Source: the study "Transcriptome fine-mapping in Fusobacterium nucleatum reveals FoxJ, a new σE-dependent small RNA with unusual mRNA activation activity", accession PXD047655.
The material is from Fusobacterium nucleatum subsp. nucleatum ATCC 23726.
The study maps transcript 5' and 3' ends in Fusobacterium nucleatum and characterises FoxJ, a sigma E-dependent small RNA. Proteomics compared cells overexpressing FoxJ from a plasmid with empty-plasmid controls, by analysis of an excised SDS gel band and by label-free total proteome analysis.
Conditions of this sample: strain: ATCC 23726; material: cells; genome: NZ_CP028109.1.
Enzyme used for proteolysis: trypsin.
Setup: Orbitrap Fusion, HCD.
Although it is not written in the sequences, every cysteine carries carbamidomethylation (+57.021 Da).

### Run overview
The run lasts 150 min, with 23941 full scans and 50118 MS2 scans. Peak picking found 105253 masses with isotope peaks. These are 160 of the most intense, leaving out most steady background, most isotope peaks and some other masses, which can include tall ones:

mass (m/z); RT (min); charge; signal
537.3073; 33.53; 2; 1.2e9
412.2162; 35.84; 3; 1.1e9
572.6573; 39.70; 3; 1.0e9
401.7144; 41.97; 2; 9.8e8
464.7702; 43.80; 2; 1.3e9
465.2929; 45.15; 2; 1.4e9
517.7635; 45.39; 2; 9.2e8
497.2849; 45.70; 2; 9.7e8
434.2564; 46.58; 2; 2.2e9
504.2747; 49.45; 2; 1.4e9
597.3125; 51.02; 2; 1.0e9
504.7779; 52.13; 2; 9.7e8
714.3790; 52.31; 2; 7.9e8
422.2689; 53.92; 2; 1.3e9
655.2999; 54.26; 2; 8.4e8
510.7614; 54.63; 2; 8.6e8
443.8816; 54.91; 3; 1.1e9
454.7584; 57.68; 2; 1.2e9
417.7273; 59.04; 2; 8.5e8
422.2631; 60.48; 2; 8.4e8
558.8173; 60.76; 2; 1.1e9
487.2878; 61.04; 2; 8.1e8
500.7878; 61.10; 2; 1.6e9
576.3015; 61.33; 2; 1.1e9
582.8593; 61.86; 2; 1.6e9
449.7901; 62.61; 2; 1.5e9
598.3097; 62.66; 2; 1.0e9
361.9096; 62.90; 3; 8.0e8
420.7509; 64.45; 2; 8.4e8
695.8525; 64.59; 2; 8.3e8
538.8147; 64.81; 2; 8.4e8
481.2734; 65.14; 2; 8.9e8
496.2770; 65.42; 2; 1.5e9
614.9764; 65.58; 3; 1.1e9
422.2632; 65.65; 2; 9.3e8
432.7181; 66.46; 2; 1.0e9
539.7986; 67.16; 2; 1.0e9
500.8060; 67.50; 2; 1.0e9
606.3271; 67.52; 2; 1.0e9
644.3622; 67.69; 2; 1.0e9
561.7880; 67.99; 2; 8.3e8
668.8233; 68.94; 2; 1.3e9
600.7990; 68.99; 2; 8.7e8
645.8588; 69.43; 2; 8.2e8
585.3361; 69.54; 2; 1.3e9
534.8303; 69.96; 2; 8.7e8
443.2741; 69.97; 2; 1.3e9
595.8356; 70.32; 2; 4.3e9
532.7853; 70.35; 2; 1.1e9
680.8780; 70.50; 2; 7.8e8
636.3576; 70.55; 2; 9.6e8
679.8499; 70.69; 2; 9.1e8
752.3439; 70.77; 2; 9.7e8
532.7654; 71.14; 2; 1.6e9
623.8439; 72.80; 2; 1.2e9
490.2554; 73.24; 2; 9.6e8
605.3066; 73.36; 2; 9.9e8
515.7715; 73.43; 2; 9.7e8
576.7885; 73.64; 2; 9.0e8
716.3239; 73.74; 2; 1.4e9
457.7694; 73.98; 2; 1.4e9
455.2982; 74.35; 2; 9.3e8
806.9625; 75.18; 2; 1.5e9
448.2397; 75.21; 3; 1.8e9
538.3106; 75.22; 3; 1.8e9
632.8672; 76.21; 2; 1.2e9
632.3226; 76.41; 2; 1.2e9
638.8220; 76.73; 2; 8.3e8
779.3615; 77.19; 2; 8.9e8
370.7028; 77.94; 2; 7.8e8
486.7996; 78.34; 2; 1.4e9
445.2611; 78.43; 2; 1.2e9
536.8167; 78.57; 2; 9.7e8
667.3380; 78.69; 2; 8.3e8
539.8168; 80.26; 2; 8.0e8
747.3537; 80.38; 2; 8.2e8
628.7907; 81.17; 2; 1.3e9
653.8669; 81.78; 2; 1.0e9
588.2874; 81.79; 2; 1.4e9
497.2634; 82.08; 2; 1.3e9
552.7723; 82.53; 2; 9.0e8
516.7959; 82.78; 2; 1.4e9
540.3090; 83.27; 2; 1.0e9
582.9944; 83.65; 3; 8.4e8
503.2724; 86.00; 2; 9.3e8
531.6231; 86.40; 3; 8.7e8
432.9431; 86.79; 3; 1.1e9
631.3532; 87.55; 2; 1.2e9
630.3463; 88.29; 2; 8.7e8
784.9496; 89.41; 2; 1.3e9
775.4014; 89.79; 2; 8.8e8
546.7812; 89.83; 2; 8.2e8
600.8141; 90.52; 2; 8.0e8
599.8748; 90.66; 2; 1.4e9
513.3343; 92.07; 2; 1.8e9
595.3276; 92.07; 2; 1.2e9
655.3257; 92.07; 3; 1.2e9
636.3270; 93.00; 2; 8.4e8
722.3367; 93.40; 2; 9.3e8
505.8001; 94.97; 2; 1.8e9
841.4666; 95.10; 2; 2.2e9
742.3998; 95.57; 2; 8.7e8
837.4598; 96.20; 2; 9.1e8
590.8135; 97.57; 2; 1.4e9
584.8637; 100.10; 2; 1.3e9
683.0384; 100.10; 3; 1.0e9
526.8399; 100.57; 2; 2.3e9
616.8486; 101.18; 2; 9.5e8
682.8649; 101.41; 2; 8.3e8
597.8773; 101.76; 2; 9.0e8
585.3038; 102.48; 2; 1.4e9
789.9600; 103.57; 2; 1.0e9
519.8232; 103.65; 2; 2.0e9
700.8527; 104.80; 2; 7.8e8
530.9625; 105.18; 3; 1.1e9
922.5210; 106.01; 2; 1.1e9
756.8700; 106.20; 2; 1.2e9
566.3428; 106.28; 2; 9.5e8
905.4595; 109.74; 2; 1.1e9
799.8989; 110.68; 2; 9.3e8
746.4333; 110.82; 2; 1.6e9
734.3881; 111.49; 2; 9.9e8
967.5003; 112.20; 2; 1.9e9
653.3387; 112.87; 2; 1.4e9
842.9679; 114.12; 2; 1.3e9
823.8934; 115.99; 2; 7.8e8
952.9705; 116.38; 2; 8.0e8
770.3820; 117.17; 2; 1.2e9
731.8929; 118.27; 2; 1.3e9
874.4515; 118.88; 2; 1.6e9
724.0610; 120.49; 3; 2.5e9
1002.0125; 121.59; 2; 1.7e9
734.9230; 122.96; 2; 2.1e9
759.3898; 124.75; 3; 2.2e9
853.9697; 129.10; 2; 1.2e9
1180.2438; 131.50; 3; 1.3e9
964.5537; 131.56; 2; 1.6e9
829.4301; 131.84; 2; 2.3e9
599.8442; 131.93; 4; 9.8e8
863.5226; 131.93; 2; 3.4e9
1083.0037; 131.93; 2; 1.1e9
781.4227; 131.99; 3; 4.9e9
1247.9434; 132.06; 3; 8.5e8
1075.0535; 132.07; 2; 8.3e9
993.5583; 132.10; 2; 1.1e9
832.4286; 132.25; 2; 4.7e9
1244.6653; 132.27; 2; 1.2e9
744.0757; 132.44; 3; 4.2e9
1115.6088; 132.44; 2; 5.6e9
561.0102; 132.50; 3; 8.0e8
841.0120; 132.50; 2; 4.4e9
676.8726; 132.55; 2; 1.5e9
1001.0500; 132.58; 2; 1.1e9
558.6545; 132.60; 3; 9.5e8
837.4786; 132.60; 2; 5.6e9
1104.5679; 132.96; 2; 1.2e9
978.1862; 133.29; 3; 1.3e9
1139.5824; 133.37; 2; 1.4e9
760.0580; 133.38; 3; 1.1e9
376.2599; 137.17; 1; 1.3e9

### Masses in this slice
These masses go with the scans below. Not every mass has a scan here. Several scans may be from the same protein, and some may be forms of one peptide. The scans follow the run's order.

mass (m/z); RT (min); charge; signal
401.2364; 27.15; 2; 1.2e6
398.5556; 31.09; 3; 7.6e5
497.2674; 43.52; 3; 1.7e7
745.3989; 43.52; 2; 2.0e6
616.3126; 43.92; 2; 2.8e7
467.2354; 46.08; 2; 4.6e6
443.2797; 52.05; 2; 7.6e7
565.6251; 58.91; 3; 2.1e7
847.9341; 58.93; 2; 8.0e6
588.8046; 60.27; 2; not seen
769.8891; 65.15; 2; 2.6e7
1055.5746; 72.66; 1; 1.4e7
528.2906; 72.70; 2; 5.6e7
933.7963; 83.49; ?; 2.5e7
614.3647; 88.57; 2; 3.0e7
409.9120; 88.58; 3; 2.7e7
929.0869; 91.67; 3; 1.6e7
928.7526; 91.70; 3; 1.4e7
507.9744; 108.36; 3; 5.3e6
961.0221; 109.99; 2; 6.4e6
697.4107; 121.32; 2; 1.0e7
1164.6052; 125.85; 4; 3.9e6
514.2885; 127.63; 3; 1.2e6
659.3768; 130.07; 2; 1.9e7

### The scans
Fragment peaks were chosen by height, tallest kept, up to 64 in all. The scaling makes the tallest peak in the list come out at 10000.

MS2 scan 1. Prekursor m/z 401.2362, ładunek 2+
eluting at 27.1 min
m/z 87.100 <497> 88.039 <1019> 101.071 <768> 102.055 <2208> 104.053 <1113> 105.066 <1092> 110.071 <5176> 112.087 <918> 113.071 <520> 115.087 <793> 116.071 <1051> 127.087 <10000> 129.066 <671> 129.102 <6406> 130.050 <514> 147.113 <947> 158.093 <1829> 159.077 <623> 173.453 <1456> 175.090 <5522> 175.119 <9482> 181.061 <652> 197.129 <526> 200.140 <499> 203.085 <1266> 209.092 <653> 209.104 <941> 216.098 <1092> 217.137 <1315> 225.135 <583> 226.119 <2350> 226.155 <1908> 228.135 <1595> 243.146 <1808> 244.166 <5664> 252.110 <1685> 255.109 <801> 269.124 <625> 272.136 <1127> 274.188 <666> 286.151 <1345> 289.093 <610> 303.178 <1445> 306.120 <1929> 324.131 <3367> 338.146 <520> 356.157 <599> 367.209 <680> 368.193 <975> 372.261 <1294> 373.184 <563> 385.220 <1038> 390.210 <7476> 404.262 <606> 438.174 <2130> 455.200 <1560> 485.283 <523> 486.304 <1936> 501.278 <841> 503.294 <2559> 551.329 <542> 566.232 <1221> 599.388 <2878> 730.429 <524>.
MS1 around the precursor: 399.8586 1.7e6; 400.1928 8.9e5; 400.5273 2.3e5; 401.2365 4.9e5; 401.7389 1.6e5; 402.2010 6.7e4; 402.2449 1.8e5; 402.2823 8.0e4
Assignments: [(147.113, "y1 +K"), (244.166, "y2 +P"), (372.261, "y3 +K"), (486.304, "y4 +N"), (599.388, "y5 +I"), (730.429, "y6 +M"), (203.085, "b2 +AM"), (129.102, "y1-H2O"), (226.155, "y2-H2O"), (175.090, "a2"), (104.053, "Imm-M")]
Proposed peptide: AMINKPK (confidence 99%)
Probable co-eluting peptide: DAHNQELSQR/3 at m/z 399.86, with y1 175.119, y2 303.178, b3 324.131, y3 390.210, b4 438.174, y4 503.294, b5 566.232

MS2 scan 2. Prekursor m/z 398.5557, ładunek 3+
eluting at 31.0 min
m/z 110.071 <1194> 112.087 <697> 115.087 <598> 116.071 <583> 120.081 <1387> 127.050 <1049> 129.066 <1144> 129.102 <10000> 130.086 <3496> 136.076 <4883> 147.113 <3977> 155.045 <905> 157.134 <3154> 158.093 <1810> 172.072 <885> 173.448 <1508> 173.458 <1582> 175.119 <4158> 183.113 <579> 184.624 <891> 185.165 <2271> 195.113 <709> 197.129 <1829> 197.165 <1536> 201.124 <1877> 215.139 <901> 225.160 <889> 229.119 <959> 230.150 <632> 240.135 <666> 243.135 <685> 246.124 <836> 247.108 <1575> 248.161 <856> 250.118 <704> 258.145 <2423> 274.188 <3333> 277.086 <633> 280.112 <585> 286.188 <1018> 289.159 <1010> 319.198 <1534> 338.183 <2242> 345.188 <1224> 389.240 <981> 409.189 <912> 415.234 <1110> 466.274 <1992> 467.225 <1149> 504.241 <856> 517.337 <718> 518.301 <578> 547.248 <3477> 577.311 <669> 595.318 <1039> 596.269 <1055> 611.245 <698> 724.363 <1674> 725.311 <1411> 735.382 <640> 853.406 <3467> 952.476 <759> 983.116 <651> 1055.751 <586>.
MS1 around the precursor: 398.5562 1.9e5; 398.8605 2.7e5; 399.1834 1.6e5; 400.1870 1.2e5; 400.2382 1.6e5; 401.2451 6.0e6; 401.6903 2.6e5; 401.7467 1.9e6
Assignments: [(147.113, "y1 +K"), (466.274, "y3 +YR"), (595.318, "y4 +E"), (724.363, "y5 +E"), (853.406, "y6 +E"), (952.476, "y7 +V"), (129.102, "y1-H2O"), (130.086, "y1-NH3"), (286.188, "y2-NH3"), (577.311, "y4-H2O"), (289.159, "y4-H2O++"), (225.160, "b2-NH3"), (112.087, "Imm-R-NH3"), (136.076, "Imm-Y")]
Proposed peptide: KIVEEEYRK (confidence 99%)

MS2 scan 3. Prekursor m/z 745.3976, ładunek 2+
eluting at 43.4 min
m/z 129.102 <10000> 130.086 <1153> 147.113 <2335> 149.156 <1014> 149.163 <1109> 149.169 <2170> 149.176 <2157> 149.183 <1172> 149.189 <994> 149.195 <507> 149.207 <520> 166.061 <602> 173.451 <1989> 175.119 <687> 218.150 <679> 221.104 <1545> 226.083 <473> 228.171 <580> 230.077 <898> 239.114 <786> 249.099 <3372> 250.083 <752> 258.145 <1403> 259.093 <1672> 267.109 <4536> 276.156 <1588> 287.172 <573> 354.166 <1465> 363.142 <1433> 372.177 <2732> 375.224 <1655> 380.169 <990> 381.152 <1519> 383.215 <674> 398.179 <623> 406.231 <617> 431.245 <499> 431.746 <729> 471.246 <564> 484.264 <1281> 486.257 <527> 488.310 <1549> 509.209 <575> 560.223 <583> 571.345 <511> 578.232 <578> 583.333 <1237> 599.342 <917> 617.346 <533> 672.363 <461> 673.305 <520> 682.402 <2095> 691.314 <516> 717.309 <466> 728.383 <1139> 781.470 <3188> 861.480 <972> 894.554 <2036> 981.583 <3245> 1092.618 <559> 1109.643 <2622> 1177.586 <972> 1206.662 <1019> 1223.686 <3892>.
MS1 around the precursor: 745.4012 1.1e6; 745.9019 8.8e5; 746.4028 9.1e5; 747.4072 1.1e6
Assignments: [(175.119, "y1 +R"), (383.215, "y3 +HA"), (484.264, "y4 +T"), (583.333, "y5 +V"), (682.402, "y6 +V"), (781.470, "y7 +V"), (894.554, "y8 +I"), (981.583, "y9 +S"), (1109.643, "y10 +Q"), (1223.686, "y11 +N"), (267.109, "b2 +EH"), (381.152, "b3 +N"), (509.209, "b4 +Q"), (1092.618, "y10-NH3"), (1206.662, "y11-NH3"), (672.363, "y12-NH3++"), (249.099, "b2-H2O"), (363.142, "b3-H2O"), (578.232, "b5-H2O"), (691.314, "b6-H2O"), (239.114, "a2"), (380.169, "internal HNQ")]
Proposed peptide: EHNQSIVVVTHAR (confidence 99%)

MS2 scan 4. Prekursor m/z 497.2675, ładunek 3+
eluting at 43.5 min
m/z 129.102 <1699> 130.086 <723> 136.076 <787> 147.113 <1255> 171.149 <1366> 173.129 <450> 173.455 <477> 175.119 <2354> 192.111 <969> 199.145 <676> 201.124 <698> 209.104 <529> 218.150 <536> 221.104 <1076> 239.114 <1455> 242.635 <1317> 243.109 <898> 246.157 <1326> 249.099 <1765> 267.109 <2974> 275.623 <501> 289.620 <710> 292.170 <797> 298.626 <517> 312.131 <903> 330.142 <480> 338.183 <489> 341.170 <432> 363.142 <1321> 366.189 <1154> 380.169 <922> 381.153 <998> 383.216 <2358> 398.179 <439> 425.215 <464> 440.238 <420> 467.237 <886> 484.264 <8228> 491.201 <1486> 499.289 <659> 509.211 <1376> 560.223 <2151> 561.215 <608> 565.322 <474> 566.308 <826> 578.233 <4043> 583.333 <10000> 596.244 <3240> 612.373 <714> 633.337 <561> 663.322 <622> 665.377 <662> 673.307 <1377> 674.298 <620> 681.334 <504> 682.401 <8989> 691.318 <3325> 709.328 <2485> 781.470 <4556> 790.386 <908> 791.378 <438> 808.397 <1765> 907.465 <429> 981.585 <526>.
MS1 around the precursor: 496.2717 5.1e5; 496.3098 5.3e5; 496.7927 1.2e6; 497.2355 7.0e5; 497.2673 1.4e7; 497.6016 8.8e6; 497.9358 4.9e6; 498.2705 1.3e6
The same neutral mass as scan 3, at another charge and at about the same time. Recurring here: scan 3's b4, y1, y3, y4, y5, y6, y7 and y9.
Assignments: [(175.119, "y1 +R"), (246.157, "y2 +A"), (383.216, "y3 +H"), (192.111, "y3++"), (484.264, "y4 +T"), (242.635, "y4++"), (583.333, "y5 +V"), (292.170, "y5++"), (682.401, "y6 +V"), (781.470, "y7 +V"), (981.585, "y9 +SI"), (267.109, "b2 +EH"), (381.153, "b3 +N"), (509.211, "b4 +Q"), (596.244, "b5 +S"), (298.626, "b5++"), (709.328, "b6 +I"), (808.397, "b7 +V"), (907.465, "b8 +V"), (366.189, "y3-NH3"), (467.237, "y4-NH3"), (565.322, "y5-H2O"), (566.308, "y5-NH3"), (665.377, "y6-NH3"), (249.099, "b2-H2O"), (363.142, "b3-H2O"), (491.201, "b4-H2O"), (578.233, "b5-H2O"), (289.620, "b5-H2O++"), (691.318, "b6-H2O"), (790.386, "b7-H2O"), (239.114, "a2"), (681.334, "a6"), (171.149, "internal VV-CO"), (173.129, "internal SI-CO"), (199.145, "internal VV"), (201.124, "internal SI"), (209.104, "internal HA"), (243.109, "internal NQ"), (312.131, "internal NQS-H2O"), (330.142, "internal NQS"), (338.183, "internal VTH"), (380.169, "internal HNQ")]
Proposed peptide: EHNQSIVVVTHAR (confidence 99%)

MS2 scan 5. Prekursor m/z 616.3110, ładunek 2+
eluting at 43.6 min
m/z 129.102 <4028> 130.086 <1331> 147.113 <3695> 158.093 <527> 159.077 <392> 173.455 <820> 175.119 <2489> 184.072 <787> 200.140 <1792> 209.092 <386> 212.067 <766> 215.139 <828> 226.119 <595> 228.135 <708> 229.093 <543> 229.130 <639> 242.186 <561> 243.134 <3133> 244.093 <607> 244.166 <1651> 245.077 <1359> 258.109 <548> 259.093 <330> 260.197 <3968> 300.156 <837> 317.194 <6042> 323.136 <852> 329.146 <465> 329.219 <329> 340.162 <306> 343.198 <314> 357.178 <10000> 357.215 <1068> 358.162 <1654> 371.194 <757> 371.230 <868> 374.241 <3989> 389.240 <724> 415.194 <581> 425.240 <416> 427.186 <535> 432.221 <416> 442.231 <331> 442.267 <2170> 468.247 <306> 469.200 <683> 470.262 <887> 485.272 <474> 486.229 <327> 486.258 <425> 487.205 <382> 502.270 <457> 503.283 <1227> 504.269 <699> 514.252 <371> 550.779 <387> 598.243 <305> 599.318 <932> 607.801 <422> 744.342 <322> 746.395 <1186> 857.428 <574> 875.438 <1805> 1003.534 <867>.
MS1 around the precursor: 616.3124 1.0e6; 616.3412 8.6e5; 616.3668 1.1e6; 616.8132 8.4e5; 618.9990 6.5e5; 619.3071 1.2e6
Assignments: [(147.113, "y1 +K"), (260.197, "y2 +L"), (389.240, "y3 +E"), (504.269, "y4 +D"), (746.395, "y6 +EI"), (875.438, "y7 +E"), (1003.534, "y8 +K"), (502.270, "y8++"), (229.093, "b2 +NN"), (486.229, "b4 +KE"), (129.102, "y1-H2O"), (130.086, "y1-NH3"), (242.186, "y2-H2O"), (371.230, "y3-H2O"), (486.258, "y4-H2O"), (857.428, "y7-H2O"), (550.779, "y9-NH3++"), (212.067, "b2-NH3"), (340.162, "b3-NH3"), (469.200, "b4-NH3"), (598.243, "b5-NH3"), (607.801, "parent-NH3++"), (358.162, "internal EID"), (487.205, "internal EEID")]
Proposed peptide: NNKEEIDELK (confidence 99%)

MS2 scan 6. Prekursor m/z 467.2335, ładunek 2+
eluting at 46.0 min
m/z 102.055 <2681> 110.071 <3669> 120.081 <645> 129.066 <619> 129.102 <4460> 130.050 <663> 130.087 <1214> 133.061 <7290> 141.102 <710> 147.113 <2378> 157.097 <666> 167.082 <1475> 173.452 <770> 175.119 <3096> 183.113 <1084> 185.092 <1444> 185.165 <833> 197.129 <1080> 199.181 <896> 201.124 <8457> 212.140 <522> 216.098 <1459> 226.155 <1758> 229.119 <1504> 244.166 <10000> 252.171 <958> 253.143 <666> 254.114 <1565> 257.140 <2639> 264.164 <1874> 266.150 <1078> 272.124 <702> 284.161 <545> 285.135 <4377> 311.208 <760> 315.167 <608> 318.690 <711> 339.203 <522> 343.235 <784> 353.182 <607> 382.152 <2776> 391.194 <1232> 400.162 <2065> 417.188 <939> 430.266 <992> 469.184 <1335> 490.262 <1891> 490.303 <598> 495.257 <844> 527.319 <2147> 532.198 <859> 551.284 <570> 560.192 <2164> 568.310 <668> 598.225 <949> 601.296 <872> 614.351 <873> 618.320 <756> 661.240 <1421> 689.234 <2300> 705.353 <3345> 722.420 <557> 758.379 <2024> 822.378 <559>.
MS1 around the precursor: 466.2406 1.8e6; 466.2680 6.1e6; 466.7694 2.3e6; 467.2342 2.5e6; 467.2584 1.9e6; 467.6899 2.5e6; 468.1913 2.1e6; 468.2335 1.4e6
Assignments: [(175.119, "y1 +R"), (391.194, "y3 +TD"), (490.262, "y4 +V"), (618.320, "y5 +Q"), (705.353, "y6 +S"), (353.182, "y6++"), (229.119, "b2 +DL"), (601.296, "y5-NH3"), (201.124, "a2")]
Proposed peptide: DLSQVTDR (confidence 90%)

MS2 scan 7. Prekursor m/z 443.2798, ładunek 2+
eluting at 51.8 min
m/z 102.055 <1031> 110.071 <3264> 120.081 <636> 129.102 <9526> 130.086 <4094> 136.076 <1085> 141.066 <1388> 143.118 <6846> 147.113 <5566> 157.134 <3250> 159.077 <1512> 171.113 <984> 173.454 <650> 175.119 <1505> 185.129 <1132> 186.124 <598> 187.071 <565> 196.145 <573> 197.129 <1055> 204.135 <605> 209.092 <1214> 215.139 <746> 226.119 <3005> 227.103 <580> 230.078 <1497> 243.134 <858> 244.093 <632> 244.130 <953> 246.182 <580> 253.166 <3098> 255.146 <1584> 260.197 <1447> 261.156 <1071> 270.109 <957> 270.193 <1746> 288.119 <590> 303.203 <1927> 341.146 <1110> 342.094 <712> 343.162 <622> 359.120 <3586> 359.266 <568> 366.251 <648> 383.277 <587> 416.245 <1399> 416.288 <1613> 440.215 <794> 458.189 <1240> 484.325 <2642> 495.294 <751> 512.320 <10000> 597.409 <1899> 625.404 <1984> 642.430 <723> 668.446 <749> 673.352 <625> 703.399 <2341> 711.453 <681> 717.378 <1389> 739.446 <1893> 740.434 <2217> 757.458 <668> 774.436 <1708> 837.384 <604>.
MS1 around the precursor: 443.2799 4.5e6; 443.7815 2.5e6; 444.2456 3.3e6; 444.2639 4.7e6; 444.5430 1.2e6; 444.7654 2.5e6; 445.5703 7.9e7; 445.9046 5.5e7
Assignments: [(147.113, "y1 +K"), (261.156, "y2 +N"), (270.193, "b2 +IR"), (383.277, "b3 +I"), (512.320, "b4 +E"), (625.404, "b5 +I"), (739.446, "b6 +N"), (129.102, "y1-H2O"), (130.086, "y1-NH3"), (244.130, "y2-NH3"), (253.166, "b2-NH3"), (366.251, "b3-NH3"), (495.294, "b4-NH3"), (484.325, "a4"), (597.409, "a5"), (711.453, "a6"), (102.055, "Imm-E")]
Proposed peptide: IRIEINK (confidence 80%)

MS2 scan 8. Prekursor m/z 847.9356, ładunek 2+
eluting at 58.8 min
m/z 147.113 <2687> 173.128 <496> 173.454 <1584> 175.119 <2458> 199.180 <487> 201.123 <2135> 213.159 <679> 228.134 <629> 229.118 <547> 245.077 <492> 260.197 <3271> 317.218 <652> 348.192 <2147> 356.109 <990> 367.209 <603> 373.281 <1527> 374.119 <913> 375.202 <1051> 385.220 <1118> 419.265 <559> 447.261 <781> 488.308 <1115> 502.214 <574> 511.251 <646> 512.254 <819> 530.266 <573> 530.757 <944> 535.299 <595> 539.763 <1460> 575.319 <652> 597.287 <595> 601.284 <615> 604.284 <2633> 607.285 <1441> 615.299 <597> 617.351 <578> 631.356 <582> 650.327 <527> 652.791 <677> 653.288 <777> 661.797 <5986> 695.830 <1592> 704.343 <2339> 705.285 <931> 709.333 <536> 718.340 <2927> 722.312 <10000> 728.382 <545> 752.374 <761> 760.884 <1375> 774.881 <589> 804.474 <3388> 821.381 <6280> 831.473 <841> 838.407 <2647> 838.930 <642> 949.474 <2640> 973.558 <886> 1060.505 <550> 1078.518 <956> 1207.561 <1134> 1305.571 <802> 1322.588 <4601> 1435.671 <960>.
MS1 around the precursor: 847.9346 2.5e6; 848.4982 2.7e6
Assignments: [(147.113, "y1 +K"), (260.197, "y2 +L"), (373.281, "y3 +I"), (488.308, "y4 +D"), (617.351, "y5 +E"), (973.558, "y8 +VKE"), (607.285, "b5"), (722.312, "b6 +D"), (821.381, "b7 +V"), (949.474, "b8 +K"), (1078.518, "b9 +E"), (539.763, "b9++"), (1207.561, "b10 +E"), (604.284, "b10++"), (1322.588, "b11 +D"), (661.797, "b11++"), (1435.671, "b12 +I"), (718.340, "b12++"), (774.881, "b13++ +L"), (728.382, "y6-H2O"), (760.884, "y13-H2O++"), (705.285, "b6-NH3"), (1060.505, "b9-H2O"), (530.757, "b9-H2O++"), (1305.571, "b11-NH3"), (652.791, "b11-H2O++"), (653.288, "b11-NH3++"), (709.333, "b12-H2O++"), (838.930, "parent-H2O++"), (201.123, "internal DI-CO"), (229.118, "internal DI"), (245.077, "internal ED"), (356.109, "internal EED-H2O"), (374.119, "internal EED"), (502.214, "internal KEED")]
Proposed peptide: RYSAEDVKEEDILK (confidence 99%)

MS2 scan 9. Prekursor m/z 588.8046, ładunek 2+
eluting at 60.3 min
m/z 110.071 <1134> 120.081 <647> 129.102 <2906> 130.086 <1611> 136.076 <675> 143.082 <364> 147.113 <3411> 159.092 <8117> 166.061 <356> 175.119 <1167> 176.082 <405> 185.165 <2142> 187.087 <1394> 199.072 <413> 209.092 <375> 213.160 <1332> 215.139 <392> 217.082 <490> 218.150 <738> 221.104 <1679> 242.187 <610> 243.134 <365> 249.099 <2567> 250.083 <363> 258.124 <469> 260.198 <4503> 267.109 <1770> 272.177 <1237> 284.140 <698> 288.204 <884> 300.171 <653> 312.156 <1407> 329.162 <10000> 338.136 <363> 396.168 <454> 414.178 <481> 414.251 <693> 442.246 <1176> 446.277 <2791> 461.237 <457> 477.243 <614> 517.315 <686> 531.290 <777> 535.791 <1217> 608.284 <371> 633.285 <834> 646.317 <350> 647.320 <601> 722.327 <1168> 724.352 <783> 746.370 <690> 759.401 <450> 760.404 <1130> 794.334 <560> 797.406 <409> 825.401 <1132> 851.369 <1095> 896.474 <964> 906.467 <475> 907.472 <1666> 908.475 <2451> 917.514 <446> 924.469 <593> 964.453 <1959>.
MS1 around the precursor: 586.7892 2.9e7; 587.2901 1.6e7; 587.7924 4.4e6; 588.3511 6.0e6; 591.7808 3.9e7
Assignments: [(175.119, "y1 +R"), (477.243, "y5"), (608.284, "y6 +M"), (722.327, "y7 +N"), (851.369, "y8 +E"), (964.453, "y9 +L"), (213.160, "b2 +IV"), (185.165, "a2")]
Proposed peptide: IVLENMSSGAR (confidence 90%)

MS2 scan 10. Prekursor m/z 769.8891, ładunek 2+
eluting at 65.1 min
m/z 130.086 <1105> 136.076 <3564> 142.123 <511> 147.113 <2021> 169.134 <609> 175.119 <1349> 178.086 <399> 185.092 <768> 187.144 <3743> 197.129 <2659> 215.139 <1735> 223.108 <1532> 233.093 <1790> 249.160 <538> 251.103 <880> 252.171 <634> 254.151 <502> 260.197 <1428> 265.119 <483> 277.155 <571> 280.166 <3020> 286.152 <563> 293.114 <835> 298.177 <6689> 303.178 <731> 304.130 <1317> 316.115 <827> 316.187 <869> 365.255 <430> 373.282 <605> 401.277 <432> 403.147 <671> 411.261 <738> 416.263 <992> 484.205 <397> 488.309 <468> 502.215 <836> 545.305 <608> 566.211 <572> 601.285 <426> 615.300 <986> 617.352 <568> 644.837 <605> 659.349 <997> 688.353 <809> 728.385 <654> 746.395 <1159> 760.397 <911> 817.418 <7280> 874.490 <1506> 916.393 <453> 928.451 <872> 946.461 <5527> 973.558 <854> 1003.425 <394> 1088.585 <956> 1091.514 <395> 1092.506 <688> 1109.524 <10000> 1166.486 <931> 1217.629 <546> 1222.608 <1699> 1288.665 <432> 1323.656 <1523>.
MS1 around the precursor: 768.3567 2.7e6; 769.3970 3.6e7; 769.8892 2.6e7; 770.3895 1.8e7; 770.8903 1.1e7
Compared with scan 8, the neutral mass is about 156.09 Da lighter. Shared peaks include scan 8's y1, y2, y3, y4, y5 and y8. Shifted by that mass: that scan's b6 to 566.211 (b5 here), b11 to 1166.486 (b10 here).
Assignments: [(147.113, "y1 +K"), (260.197, "y2 +L"), (373.282, "y3 +I"), (488.309, "y4 +D"), (617.352, "y5 +E"), (746.395, "y6 +E"), (874.490, "y7 +K"), (973.558, "y8 +V"), (1088.585, "y9 +D"), (1217.629, "y10 +E"), (1288.665, "y11 +A"), (644.837, "y11++"), (688.353, "y12++ +S"), (251.103, "b2 +YS"), (566.211, "b5 +AED"), (1166.486, "b10"), (130.086, "y1-NH3"), (728.385, "y6-H2O"), (233.093, "b2-H2O"), (304.130, "b3-H2O"), (223.108, "a2"), (316.115, "internal AED"), (403.147, "internal SAED"), (502.215, "internal KEED"), (136.076, "Imm-Y")]
Proposed peptide: YSAEDVKEEDILK (confidence 90%)

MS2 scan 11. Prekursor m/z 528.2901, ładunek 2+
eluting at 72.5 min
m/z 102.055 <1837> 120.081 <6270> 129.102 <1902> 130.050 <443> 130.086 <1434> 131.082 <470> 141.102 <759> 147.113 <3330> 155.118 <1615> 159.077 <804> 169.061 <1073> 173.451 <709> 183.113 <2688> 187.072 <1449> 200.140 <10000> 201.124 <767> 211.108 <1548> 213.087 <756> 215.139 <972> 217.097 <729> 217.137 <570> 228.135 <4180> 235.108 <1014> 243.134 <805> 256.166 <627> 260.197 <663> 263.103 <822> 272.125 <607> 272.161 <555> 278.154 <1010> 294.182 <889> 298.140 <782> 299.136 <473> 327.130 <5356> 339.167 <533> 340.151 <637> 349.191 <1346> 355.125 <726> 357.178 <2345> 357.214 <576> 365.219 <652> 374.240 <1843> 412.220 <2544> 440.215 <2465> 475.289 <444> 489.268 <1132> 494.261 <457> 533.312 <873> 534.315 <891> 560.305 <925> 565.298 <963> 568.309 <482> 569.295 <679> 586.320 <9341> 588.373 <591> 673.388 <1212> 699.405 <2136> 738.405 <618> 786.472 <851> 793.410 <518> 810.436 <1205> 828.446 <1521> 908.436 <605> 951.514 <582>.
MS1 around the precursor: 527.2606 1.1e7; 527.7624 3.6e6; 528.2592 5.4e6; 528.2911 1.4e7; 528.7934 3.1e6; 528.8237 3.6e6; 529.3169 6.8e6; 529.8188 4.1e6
Assignments: [(147.113, "y1 +K"), (260.197, "y2 +I"), (374.240, "y3 +N"), (489.268, "y4 +D"), (586.320, "y5 +P"), (699.405, "y6 +I"), (828.446, "y7 +E"), (228.135, "b2 +NL"), (357.178, "b3 +E"), (129.102, "y1-H2O"), (130.086, "y1-NH3"), (357.214, "y3-NH3"), (568.309, "y5-H2O"), (569.295, "y5-NH3"), (810.436, "y7-H2O"), (211.108, "b2-NH3"), (339.167, "b3-H2O"), (340.151, "b3-NH3"), (200.140, "a2"), (213.087, "internal PD"), (215.139, "internal LE-CO"), (243.134, "internal LE"), (327.130, "internal PDN"), (440.215, "internal IPDN"), (102.055, "Imm-E")]
Proposed peptide: NLEIPDNIK (confidence 99%)

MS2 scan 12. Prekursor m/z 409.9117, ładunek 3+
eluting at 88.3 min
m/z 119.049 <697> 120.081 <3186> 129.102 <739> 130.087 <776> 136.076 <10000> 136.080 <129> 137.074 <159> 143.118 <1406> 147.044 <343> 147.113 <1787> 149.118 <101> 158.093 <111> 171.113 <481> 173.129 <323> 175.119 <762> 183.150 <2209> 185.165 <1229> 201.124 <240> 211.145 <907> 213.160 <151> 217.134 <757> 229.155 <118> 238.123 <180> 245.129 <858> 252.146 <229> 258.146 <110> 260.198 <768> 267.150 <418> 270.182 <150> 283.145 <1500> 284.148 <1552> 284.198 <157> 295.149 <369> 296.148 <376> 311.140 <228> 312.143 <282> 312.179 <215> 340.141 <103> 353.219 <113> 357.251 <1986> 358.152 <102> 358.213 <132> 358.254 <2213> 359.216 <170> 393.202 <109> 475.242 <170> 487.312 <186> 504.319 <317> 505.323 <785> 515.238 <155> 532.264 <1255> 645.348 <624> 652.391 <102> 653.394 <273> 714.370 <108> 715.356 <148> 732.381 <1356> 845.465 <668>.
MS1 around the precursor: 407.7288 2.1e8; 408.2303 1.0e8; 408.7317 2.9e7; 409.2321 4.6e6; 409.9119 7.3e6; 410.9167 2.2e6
Assignments: [(175.119, "y1 +R"), (312.179, "y2 +H"), (475.242, "y3 +Y"), (238.123, "y3++"), (532.264, "y4 +G"), (645.348, "y5 +L"), (732.381, "y6 +S"), (845.465, "y7 +L"), (213.160, "b2 +VI"), (270.182, "b3 +G"), (158.093, "y1-NH3"), (295.149, "y2-NH3"), (515.238, "y4-NH3"), (714.370, "y6-H2O"), (715.356, "y6-NH3"), (185.165, "a2"), (258.146, "internal SLG"), (284.198, "internal IGI"), (358.152, "internal GYH"), (136.076, "Imm-Y")]
Proposed peptide: VIGILSLGYHR (confidence 99%)

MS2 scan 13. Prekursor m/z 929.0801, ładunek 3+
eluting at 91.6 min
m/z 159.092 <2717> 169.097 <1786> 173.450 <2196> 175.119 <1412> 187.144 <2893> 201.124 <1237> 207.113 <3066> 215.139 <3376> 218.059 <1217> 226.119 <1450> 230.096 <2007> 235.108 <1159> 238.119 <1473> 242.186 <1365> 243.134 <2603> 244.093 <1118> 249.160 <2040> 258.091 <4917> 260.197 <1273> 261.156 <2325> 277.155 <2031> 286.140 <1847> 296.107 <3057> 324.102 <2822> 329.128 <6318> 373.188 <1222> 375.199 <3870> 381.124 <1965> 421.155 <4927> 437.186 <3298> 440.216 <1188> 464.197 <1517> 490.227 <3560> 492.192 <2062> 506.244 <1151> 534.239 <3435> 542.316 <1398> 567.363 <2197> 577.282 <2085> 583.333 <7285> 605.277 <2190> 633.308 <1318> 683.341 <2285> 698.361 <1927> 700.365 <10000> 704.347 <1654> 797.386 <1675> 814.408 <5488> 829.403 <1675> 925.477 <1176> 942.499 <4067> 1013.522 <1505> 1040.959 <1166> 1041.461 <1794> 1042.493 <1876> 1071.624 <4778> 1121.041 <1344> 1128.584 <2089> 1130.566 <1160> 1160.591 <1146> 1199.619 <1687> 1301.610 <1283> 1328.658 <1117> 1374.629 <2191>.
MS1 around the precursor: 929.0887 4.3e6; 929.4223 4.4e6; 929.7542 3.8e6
Assignments: [(261.156, "y2 +NK"), (375.199, "y3 +N"), (490.227, "y4 +D"), (700.365, "y6 +PL"), (814.408, "y7 +N"), (942.499, "y8 +K"), (1128.584, "y9 +W"), (1199.619, "y10 +A"), (1328.658, "y11 +E"), (169.097, "b2 +AP"), (329.128, "b3 +C"), (492.192, "b4 +Y"), (605.277, "b5 +L"), (704.347, "b6 +V"), (683.341, "y6-NH3"), (797.386, "y7-NH3"), (925.477, "y8-NH3"), (464.197, "a4"), (577.282, "a5"), (373.188, "internal LVC"), (381.124, "internal CGY"), (421.155, "internal PCY"), (437.186, "internal CYL"), (440.216, "internal NPLD"), (534.239, "internal PCYL"), (633.308, "internal PCYLV"), (159.092, "Imm-W")]
Proposed peptide: APCYLVCGYN[+0.9840]EEEAWKNPLDNNK (confidence 65%); else APCYLVCGYNEEEAWKNPLDNNK as its M+1 isotope (confidence 25%)
A deamidated peptide is hard to tell from a heavier isotope of the unmodified one.

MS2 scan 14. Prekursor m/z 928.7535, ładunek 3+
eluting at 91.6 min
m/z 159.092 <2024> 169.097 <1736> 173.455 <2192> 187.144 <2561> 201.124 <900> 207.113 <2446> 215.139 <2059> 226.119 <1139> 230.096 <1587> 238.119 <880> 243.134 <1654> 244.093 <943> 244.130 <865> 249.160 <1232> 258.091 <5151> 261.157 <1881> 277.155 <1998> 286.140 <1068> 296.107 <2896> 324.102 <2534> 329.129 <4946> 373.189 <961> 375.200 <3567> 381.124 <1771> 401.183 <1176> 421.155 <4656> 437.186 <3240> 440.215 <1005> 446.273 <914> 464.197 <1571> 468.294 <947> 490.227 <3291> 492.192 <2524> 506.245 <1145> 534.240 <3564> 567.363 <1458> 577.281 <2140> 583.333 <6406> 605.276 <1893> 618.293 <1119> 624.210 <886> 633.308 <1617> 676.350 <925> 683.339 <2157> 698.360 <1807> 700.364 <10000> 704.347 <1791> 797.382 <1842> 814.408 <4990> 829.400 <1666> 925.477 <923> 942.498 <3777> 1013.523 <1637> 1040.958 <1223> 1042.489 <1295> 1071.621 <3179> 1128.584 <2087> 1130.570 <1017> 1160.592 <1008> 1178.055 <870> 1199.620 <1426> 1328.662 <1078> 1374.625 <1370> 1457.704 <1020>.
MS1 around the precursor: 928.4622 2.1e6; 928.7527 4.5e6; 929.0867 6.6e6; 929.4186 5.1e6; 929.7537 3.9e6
Assignments: [(261.157, "y2 +NK"), (375.200, "y3 +N"), (490.227, "y4 +D"), (700.364, "y6 +PL"), (814.408, "y7 +N"), (942.498, "y8 +K"), (1128.584, "y9 +W"), (1199.620, "y10 +A"), (1328.662, "y11 +E"), (1457.704, "y12 +E"), (1040.958, "y17++"), (169.097, "b2 +AP"), (329.129, "b3 +C"), (492.192, "b4 +Y"), (605.276, "b5 +L"), (704.347, "b6 +V"), (244.130, "y2-NH3"), (683.339, "y6-NH3"), (797.382, "y7-NH3"), (925.477, "y8-NH3"), (464.197, "a4"), (577.281, "a5"), (676.350, "a6"), (230.096, "internal PC-CO"), (244.093, "internal NE"), (249.160, "internal YL-CO"), (258.091, "internal PC"), (277.155, "internal YL"), (296.107, "internal CY-CO"), (324.102, "internal CY"), (373.189, "internal LVC"), (381.124, "internal CGY"), (421.155, "internal PCY"), (437.186, "internal CYL"), (440.215, "internal NPLD"), (534.240, "internal PCYL"), (633.308, "internal PCYLV"), (159.092, "Imm-W")]
Proposed peptide: APCYLVCGYNEEEAWKNPLDNNK (confidence 99%)

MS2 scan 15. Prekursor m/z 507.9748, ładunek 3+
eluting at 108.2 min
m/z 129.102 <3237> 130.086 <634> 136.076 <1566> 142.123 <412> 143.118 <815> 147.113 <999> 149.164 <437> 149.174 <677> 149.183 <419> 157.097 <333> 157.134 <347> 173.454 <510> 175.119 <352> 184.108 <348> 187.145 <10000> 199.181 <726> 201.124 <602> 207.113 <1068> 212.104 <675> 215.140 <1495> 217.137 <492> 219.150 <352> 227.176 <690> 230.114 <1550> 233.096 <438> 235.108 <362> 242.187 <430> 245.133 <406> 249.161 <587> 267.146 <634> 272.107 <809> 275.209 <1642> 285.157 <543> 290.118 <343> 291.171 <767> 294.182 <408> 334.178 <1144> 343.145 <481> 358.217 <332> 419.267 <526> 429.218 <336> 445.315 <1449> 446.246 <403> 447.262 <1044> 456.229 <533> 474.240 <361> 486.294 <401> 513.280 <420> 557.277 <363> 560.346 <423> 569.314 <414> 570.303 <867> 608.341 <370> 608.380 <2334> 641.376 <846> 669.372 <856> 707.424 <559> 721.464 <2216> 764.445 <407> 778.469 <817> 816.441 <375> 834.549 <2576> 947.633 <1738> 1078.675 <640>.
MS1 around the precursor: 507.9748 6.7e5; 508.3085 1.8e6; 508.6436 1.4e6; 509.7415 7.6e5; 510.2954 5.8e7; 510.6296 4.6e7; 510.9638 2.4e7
Assignments: [(147.113, "y1 +K"), (275.209, "y2 +K"), (445.315, "y4 +GI"), (608.380, "y5 +Y"), (721.464, "y6 +I"), (834.549, "y7 +L"), (947.633, "y8 +L"), (1078.675, "y9 +M"), (215.140, "b2 +TL"), (129.102, "y1-H2O"), (130.086, "y1-NH3"), (557.277, "b6-H2O"), (187.145, "a2"), (199.181, "internal LL-CO"), (212.104, "internal AGT-H2O"), (217.137, "internal ML-CO"), (227.176, "internal LL"), (230.114, "internal AGT"), (233.096, "internal TM"), (242.187, "internal IK"), (245.133, "internal ML"), (272.107, "internal GTM-H2O"), (290.118, "internal GTM"), (334.178, "internal IYG"), (358.217, "internal MLL"), (447.262, "internal LIYG"), (136.076, "Imm-Y")]
Proposed peptide: TLAGTMLLIYGIKK (confidence 99%)

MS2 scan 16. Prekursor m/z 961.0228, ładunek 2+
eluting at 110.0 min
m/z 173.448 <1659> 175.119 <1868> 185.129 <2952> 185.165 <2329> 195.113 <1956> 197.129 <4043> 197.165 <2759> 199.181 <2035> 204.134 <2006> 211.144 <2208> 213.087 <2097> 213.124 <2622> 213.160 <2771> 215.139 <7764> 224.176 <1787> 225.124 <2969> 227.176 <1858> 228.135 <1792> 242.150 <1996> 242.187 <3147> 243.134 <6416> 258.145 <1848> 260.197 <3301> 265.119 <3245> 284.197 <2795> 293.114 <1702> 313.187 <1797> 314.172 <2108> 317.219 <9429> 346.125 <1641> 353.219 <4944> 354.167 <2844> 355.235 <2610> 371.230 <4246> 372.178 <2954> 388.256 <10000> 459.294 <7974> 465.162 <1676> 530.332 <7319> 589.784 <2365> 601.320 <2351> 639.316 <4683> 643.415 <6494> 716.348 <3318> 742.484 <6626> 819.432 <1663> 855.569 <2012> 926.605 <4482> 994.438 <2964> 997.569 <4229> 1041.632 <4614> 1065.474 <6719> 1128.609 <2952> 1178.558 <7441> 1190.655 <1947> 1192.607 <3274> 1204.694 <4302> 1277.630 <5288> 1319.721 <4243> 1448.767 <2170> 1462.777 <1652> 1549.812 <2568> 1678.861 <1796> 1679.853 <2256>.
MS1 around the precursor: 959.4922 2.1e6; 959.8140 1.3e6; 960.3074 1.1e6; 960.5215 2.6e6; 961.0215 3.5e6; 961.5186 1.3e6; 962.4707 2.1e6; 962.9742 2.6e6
Assignments: none
Proposed peptide: not identified
A peptide near this m/z would explain some peaks: KLETEDYDAIVLAAAGLK/2 at m/z 960.52, with b2 242.187, y2 260.197, y3 317.219, b3 371.230, y4 388.256, y5 459.294, y6 530.332, b5 601.320, y7 643.415, b6 716.348, y8 742.484, y9 855.569, y10 926.605, b8 994.438, y11 1041.632, b9 1065.474, b10 1178.558, y12 1204.694, b11 1277.630, y13 1319.721, y14 1448.767, y15 1549.812, y16 1678.861

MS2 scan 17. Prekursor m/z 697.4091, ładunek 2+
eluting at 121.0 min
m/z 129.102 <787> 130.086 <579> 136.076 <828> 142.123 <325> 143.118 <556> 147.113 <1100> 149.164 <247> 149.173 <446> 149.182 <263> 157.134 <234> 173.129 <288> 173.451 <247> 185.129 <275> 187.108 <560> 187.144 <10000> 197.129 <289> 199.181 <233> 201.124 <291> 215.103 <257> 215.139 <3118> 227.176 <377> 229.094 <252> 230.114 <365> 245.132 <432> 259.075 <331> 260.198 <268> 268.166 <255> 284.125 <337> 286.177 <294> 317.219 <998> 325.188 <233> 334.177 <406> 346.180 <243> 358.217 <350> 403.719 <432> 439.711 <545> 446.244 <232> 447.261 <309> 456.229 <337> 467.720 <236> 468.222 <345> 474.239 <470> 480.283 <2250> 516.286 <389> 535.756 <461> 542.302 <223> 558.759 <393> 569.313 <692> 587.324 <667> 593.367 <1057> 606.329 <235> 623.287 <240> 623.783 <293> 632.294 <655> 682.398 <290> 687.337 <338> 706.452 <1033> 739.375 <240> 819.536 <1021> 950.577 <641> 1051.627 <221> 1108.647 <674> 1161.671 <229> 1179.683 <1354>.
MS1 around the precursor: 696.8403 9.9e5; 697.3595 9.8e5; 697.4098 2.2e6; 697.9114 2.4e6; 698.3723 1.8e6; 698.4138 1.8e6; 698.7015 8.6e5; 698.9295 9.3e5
Against scan 15, this peptide measures about 128.10 Da lighter. Shared peaks include scan 15's b2 and y1. Shifted by that mass: that scan's y4 to 317.219 (y3 here), y5 to 480.283 (y4 here), y6 to 593.367 (y5 here), y7 to 706.452 (y6 here), y8 to 819.536 (y7 here).
Assignments: [(147.113, "y1 +K"), (260.198, "y2 +I"), (317.219, "y3 +G"), (480.283, "y4 +Y"), (593.367, "y5 +I"), (706.452, "y6 +L"), (819.536, "y7 +L"), (950.577, "y8 +M"), (1051.627, "y9 +T"), (1108.647, "y10 +G"), (1179.683, "y11 +A"), (215.139, "b2 +TL"), (286.177, "b3 +A"), (129.102, "y1-H2O"), (130.086, "y1-NH3"), (1161.671, "y11-H2O"), (197.129, "b2-H2O"), (268.166, "b3-H2O"), (325.188, "b4-H2O"), (187.144, "a2"), (157.134, "internal LA-CO"), (185.129, "internal LA"), (199.181, "internal LL-CO"), (227.176, "internal LL"), (230.114, "internal AGT"), (245.132, "internal ML"), (334.177, "internal IYG"), (346.180, "internal TML"), (358.217, "internal MLL"), (447.261, "internal LIYG"), (136.076, "Imm-Y")]
Proposed peptide: TLAGTMLLIYGIK (confidence 99%)

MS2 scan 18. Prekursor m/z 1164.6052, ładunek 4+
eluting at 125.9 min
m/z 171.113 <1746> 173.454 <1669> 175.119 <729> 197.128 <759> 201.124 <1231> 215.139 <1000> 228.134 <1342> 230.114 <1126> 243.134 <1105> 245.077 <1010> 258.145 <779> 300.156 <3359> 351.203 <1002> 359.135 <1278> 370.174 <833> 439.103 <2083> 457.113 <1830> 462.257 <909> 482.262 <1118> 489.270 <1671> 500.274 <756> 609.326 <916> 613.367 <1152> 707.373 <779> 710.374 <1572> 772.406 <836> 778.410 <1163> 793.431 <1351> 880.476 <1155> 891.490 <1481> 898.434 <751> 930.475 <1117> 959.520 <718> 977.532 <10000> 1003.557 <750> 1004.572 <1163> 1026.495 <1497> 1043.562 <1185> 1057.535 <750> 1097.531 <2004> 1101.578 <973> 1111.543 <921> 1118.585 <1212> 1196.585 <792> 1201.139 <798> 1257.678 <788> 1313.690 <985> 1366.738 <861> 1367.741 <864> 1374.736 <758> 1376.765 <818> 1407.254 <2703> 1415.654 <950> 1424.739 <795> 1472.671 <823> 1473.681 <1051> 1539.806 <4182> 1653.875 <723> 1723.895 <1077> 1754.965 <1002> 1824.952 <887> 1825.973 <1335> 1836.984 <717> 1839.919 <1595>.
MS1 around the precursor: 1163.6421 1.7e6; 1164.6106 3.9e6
Assignments: none
Proposed peptide: no reliable match

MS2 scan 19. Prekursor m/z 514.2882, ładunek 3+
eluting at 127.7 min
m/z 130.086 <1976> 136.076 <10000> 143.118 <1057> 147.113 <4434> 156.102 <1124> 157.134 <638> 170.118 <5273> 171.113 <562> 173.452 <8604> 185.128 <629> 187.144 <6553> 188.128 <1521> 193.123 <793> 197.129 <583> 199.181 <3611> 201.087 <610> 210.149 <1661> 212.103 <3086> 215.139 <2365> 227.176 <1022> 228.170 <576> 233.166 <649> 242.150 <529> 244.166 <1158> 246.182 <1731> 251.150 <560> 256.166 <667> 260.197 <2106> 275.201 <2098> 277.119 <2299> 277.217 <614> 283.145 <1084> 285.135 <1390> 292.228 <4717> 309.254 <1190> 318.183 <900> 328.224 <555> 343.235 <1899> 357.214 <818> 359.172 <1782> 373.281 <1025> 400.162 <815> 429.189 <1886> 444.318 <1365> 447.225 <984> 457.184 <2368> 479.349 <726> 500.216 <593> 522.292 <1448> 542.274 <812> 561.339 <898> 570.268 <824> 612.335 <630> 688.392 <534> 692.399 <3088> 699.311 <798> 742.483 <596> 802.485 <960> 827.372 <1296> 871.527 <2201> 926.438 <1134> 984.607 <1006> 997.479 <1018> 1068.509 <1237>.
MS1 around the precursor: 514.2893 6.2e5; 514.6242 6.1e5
Assignments: [(147.113, "y1 +K"), (246.182, "y2 +V"), (522.292, "y4 +FE"), (692.399, "y6 +GI"), (215.139, "b2 +TL"), (328.224, "b3 +L"), (130.086, "y1-NH3"), (228.170, "y2-H2O"), (357.214, "y3-H2O"), (197.129, "b2-H2O"), (187.144, "a2"), (318.183, "internal GIF"), (359.172, "internal PNF"), (447.225, "internal GIFE"), (136.076, "Imm-Y")]
Proposed peptide: TLLPNFYGIFEVK (confidence 99%)

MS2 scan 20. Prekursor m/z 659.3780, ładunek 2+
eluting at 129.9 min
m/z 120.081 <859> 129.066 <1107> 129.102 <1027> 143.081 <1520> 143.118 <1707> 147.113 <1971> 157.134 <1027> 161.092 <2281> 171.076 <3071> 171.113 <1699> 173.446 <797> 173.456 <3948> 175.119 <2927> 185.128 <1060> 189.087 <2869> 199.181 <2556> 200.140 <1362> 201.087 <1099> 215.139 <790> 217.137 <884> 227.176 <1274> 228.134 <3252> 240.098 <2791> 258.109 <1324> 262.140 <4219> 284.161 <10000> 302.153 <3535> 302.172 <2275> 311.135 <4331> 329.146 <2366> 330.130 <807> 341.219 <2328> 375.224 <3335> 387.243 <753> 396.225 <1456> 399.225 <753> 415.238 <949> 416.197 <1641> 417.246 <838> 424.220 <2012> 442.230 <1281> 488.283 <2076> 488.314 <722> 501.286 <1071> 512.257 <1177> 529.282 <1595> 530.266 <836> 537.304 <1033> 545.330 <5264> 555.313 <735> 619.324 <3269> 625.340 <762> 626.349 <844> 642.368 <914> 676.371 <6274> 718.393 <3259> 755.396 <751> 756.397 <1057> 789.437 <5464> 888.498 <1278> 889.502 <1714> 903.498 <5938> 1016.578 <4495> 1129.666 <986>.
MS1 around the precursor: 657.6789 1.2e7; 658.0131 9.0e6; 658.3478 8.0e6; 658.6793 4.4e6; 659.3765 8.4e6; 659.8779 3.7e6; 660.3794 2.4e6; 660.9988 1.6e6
Assignments: [(147.113, "y1 +K"), (262.140, "y2 +D"), (375.224, "y3 +L"), (488.314, "y4 +L"), (545.330, "y5 +G"), (676.371, "y6 +M"), (903.498, "y8 +NI"), (1016.578, "y9 +L"), (1129.666, "y10 +L"), (189.087, "b2 +ST"), (302.172, "b3 +L"), (129.102, "y1-H2O"), (171.076, "b2-H2O"), (284.161, "b3-H2O"), (756.397, "b7-NH3"), (161.092, "a2"), (302.153, "internal IMG"), (341.219, "internal LLN"), (399.225, "internal GLLD"), (415.238, "internal IMGL"), (416.197, "internal NIMG")]
Proposed peptide: STLLNIMGLLDK (confidence 99%)

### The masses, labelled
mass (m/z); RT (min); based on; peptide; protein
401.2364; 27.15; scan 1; AMINKPK; lolD
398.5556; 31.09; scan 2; KIVEEEYRK; eutA
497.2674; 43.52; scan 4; EHNQSIVVVTHAR; lolD
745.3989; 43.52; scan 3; EHNQSIVVVTHAR; lolD
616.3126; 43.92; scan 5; NNKEEIDELK; Uncharacterized protein (D5RD36)
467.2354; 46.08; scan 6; DLSQVTDR; lolD
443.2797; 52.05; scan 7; IRIEINK (uncertain); Uncharacterized protein (D5RD36), if the peptide is right
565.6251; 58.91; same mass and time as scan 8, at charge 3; RYSAEDVKEEDILK; Nitroreductase family protein (D5RB49)
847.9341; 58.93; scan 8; RYSAEDVKEEDILK; Nitroreductase family protein (D5RB49)
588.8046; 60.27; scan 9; IVLENMSSGAR; eutA
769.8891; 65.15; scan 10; YSAEDVKEEDILK; Nitroreductase family protein (D5RB49)
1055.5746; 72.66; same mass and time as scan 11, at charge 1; NLEIPDNIK; Nitroreductase family protein (D5RB49)
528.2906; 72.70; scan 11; NLEIPDNIK; Nitroreductase family protein (D5RB49)
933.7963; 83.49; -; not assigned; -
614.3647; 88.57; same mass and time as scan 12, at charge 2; VIGILSLGYHR; Nitroreductase family protein (D5RB49)
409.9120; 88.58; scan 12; VIGILSLGYHR; Nitroreductase family protein (D5RB49)
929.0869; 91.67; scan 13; APCYLVCGYN[+0.9840]EEEAWKNPLDNNK (uncertain); Nitroreductase family protein (D5RB49)
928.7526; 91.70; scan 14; APCYLVCGYNEEEAWKNPLDNNK; Nitroreductase family protein (D5RB49)
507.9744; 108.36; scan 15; TLAGTMLLIYGIKK; Uncharacterized protein (D5RD36)
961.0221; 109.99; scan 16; not assigned; -
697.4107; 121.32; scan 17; TLAGTMLLIYGIK; Uncharacterized protein (D5RD36)
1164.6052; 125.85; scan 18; not assigned; -
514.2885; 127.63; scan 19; TLLPNFYGIFEVK; Uncharacterized protein (D5RD36)
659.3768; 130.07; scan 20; STLLNIMGLLDK; lolD

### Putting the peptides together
- Scans 1, 3, 4, 6 and 20: 4 peptides of Lipoprotein-releasing system ATP-binding protein LolD (lolD, Q8RFV0). These scans cover residues 57-68, 168-174 and 203-223 of its 233 residues.
- Scans 2 and 9: 2 peptides of Ethanolamine utilization protein EutA (eutA, D5RF39). These scans cover residues 24-34 and 69-77 of its 476 residues.
- Scans 5, 15, 17 and 19: 4 peptides of Uncharacterized protein (HMPREF0397_1121, D5RD36). These scans cover residues 5-17, 33-42 and 126-139 of its 165 residues. Scan 7 may belong here too.
- Scans 8, 10, 11, 12, 13 and 14: 5 peptides of Nitroreductase family protein (HMPREF0397_0434, D5RB49). These scans cover residues 15-28, 69-91 and 130-149 of its 171 residues.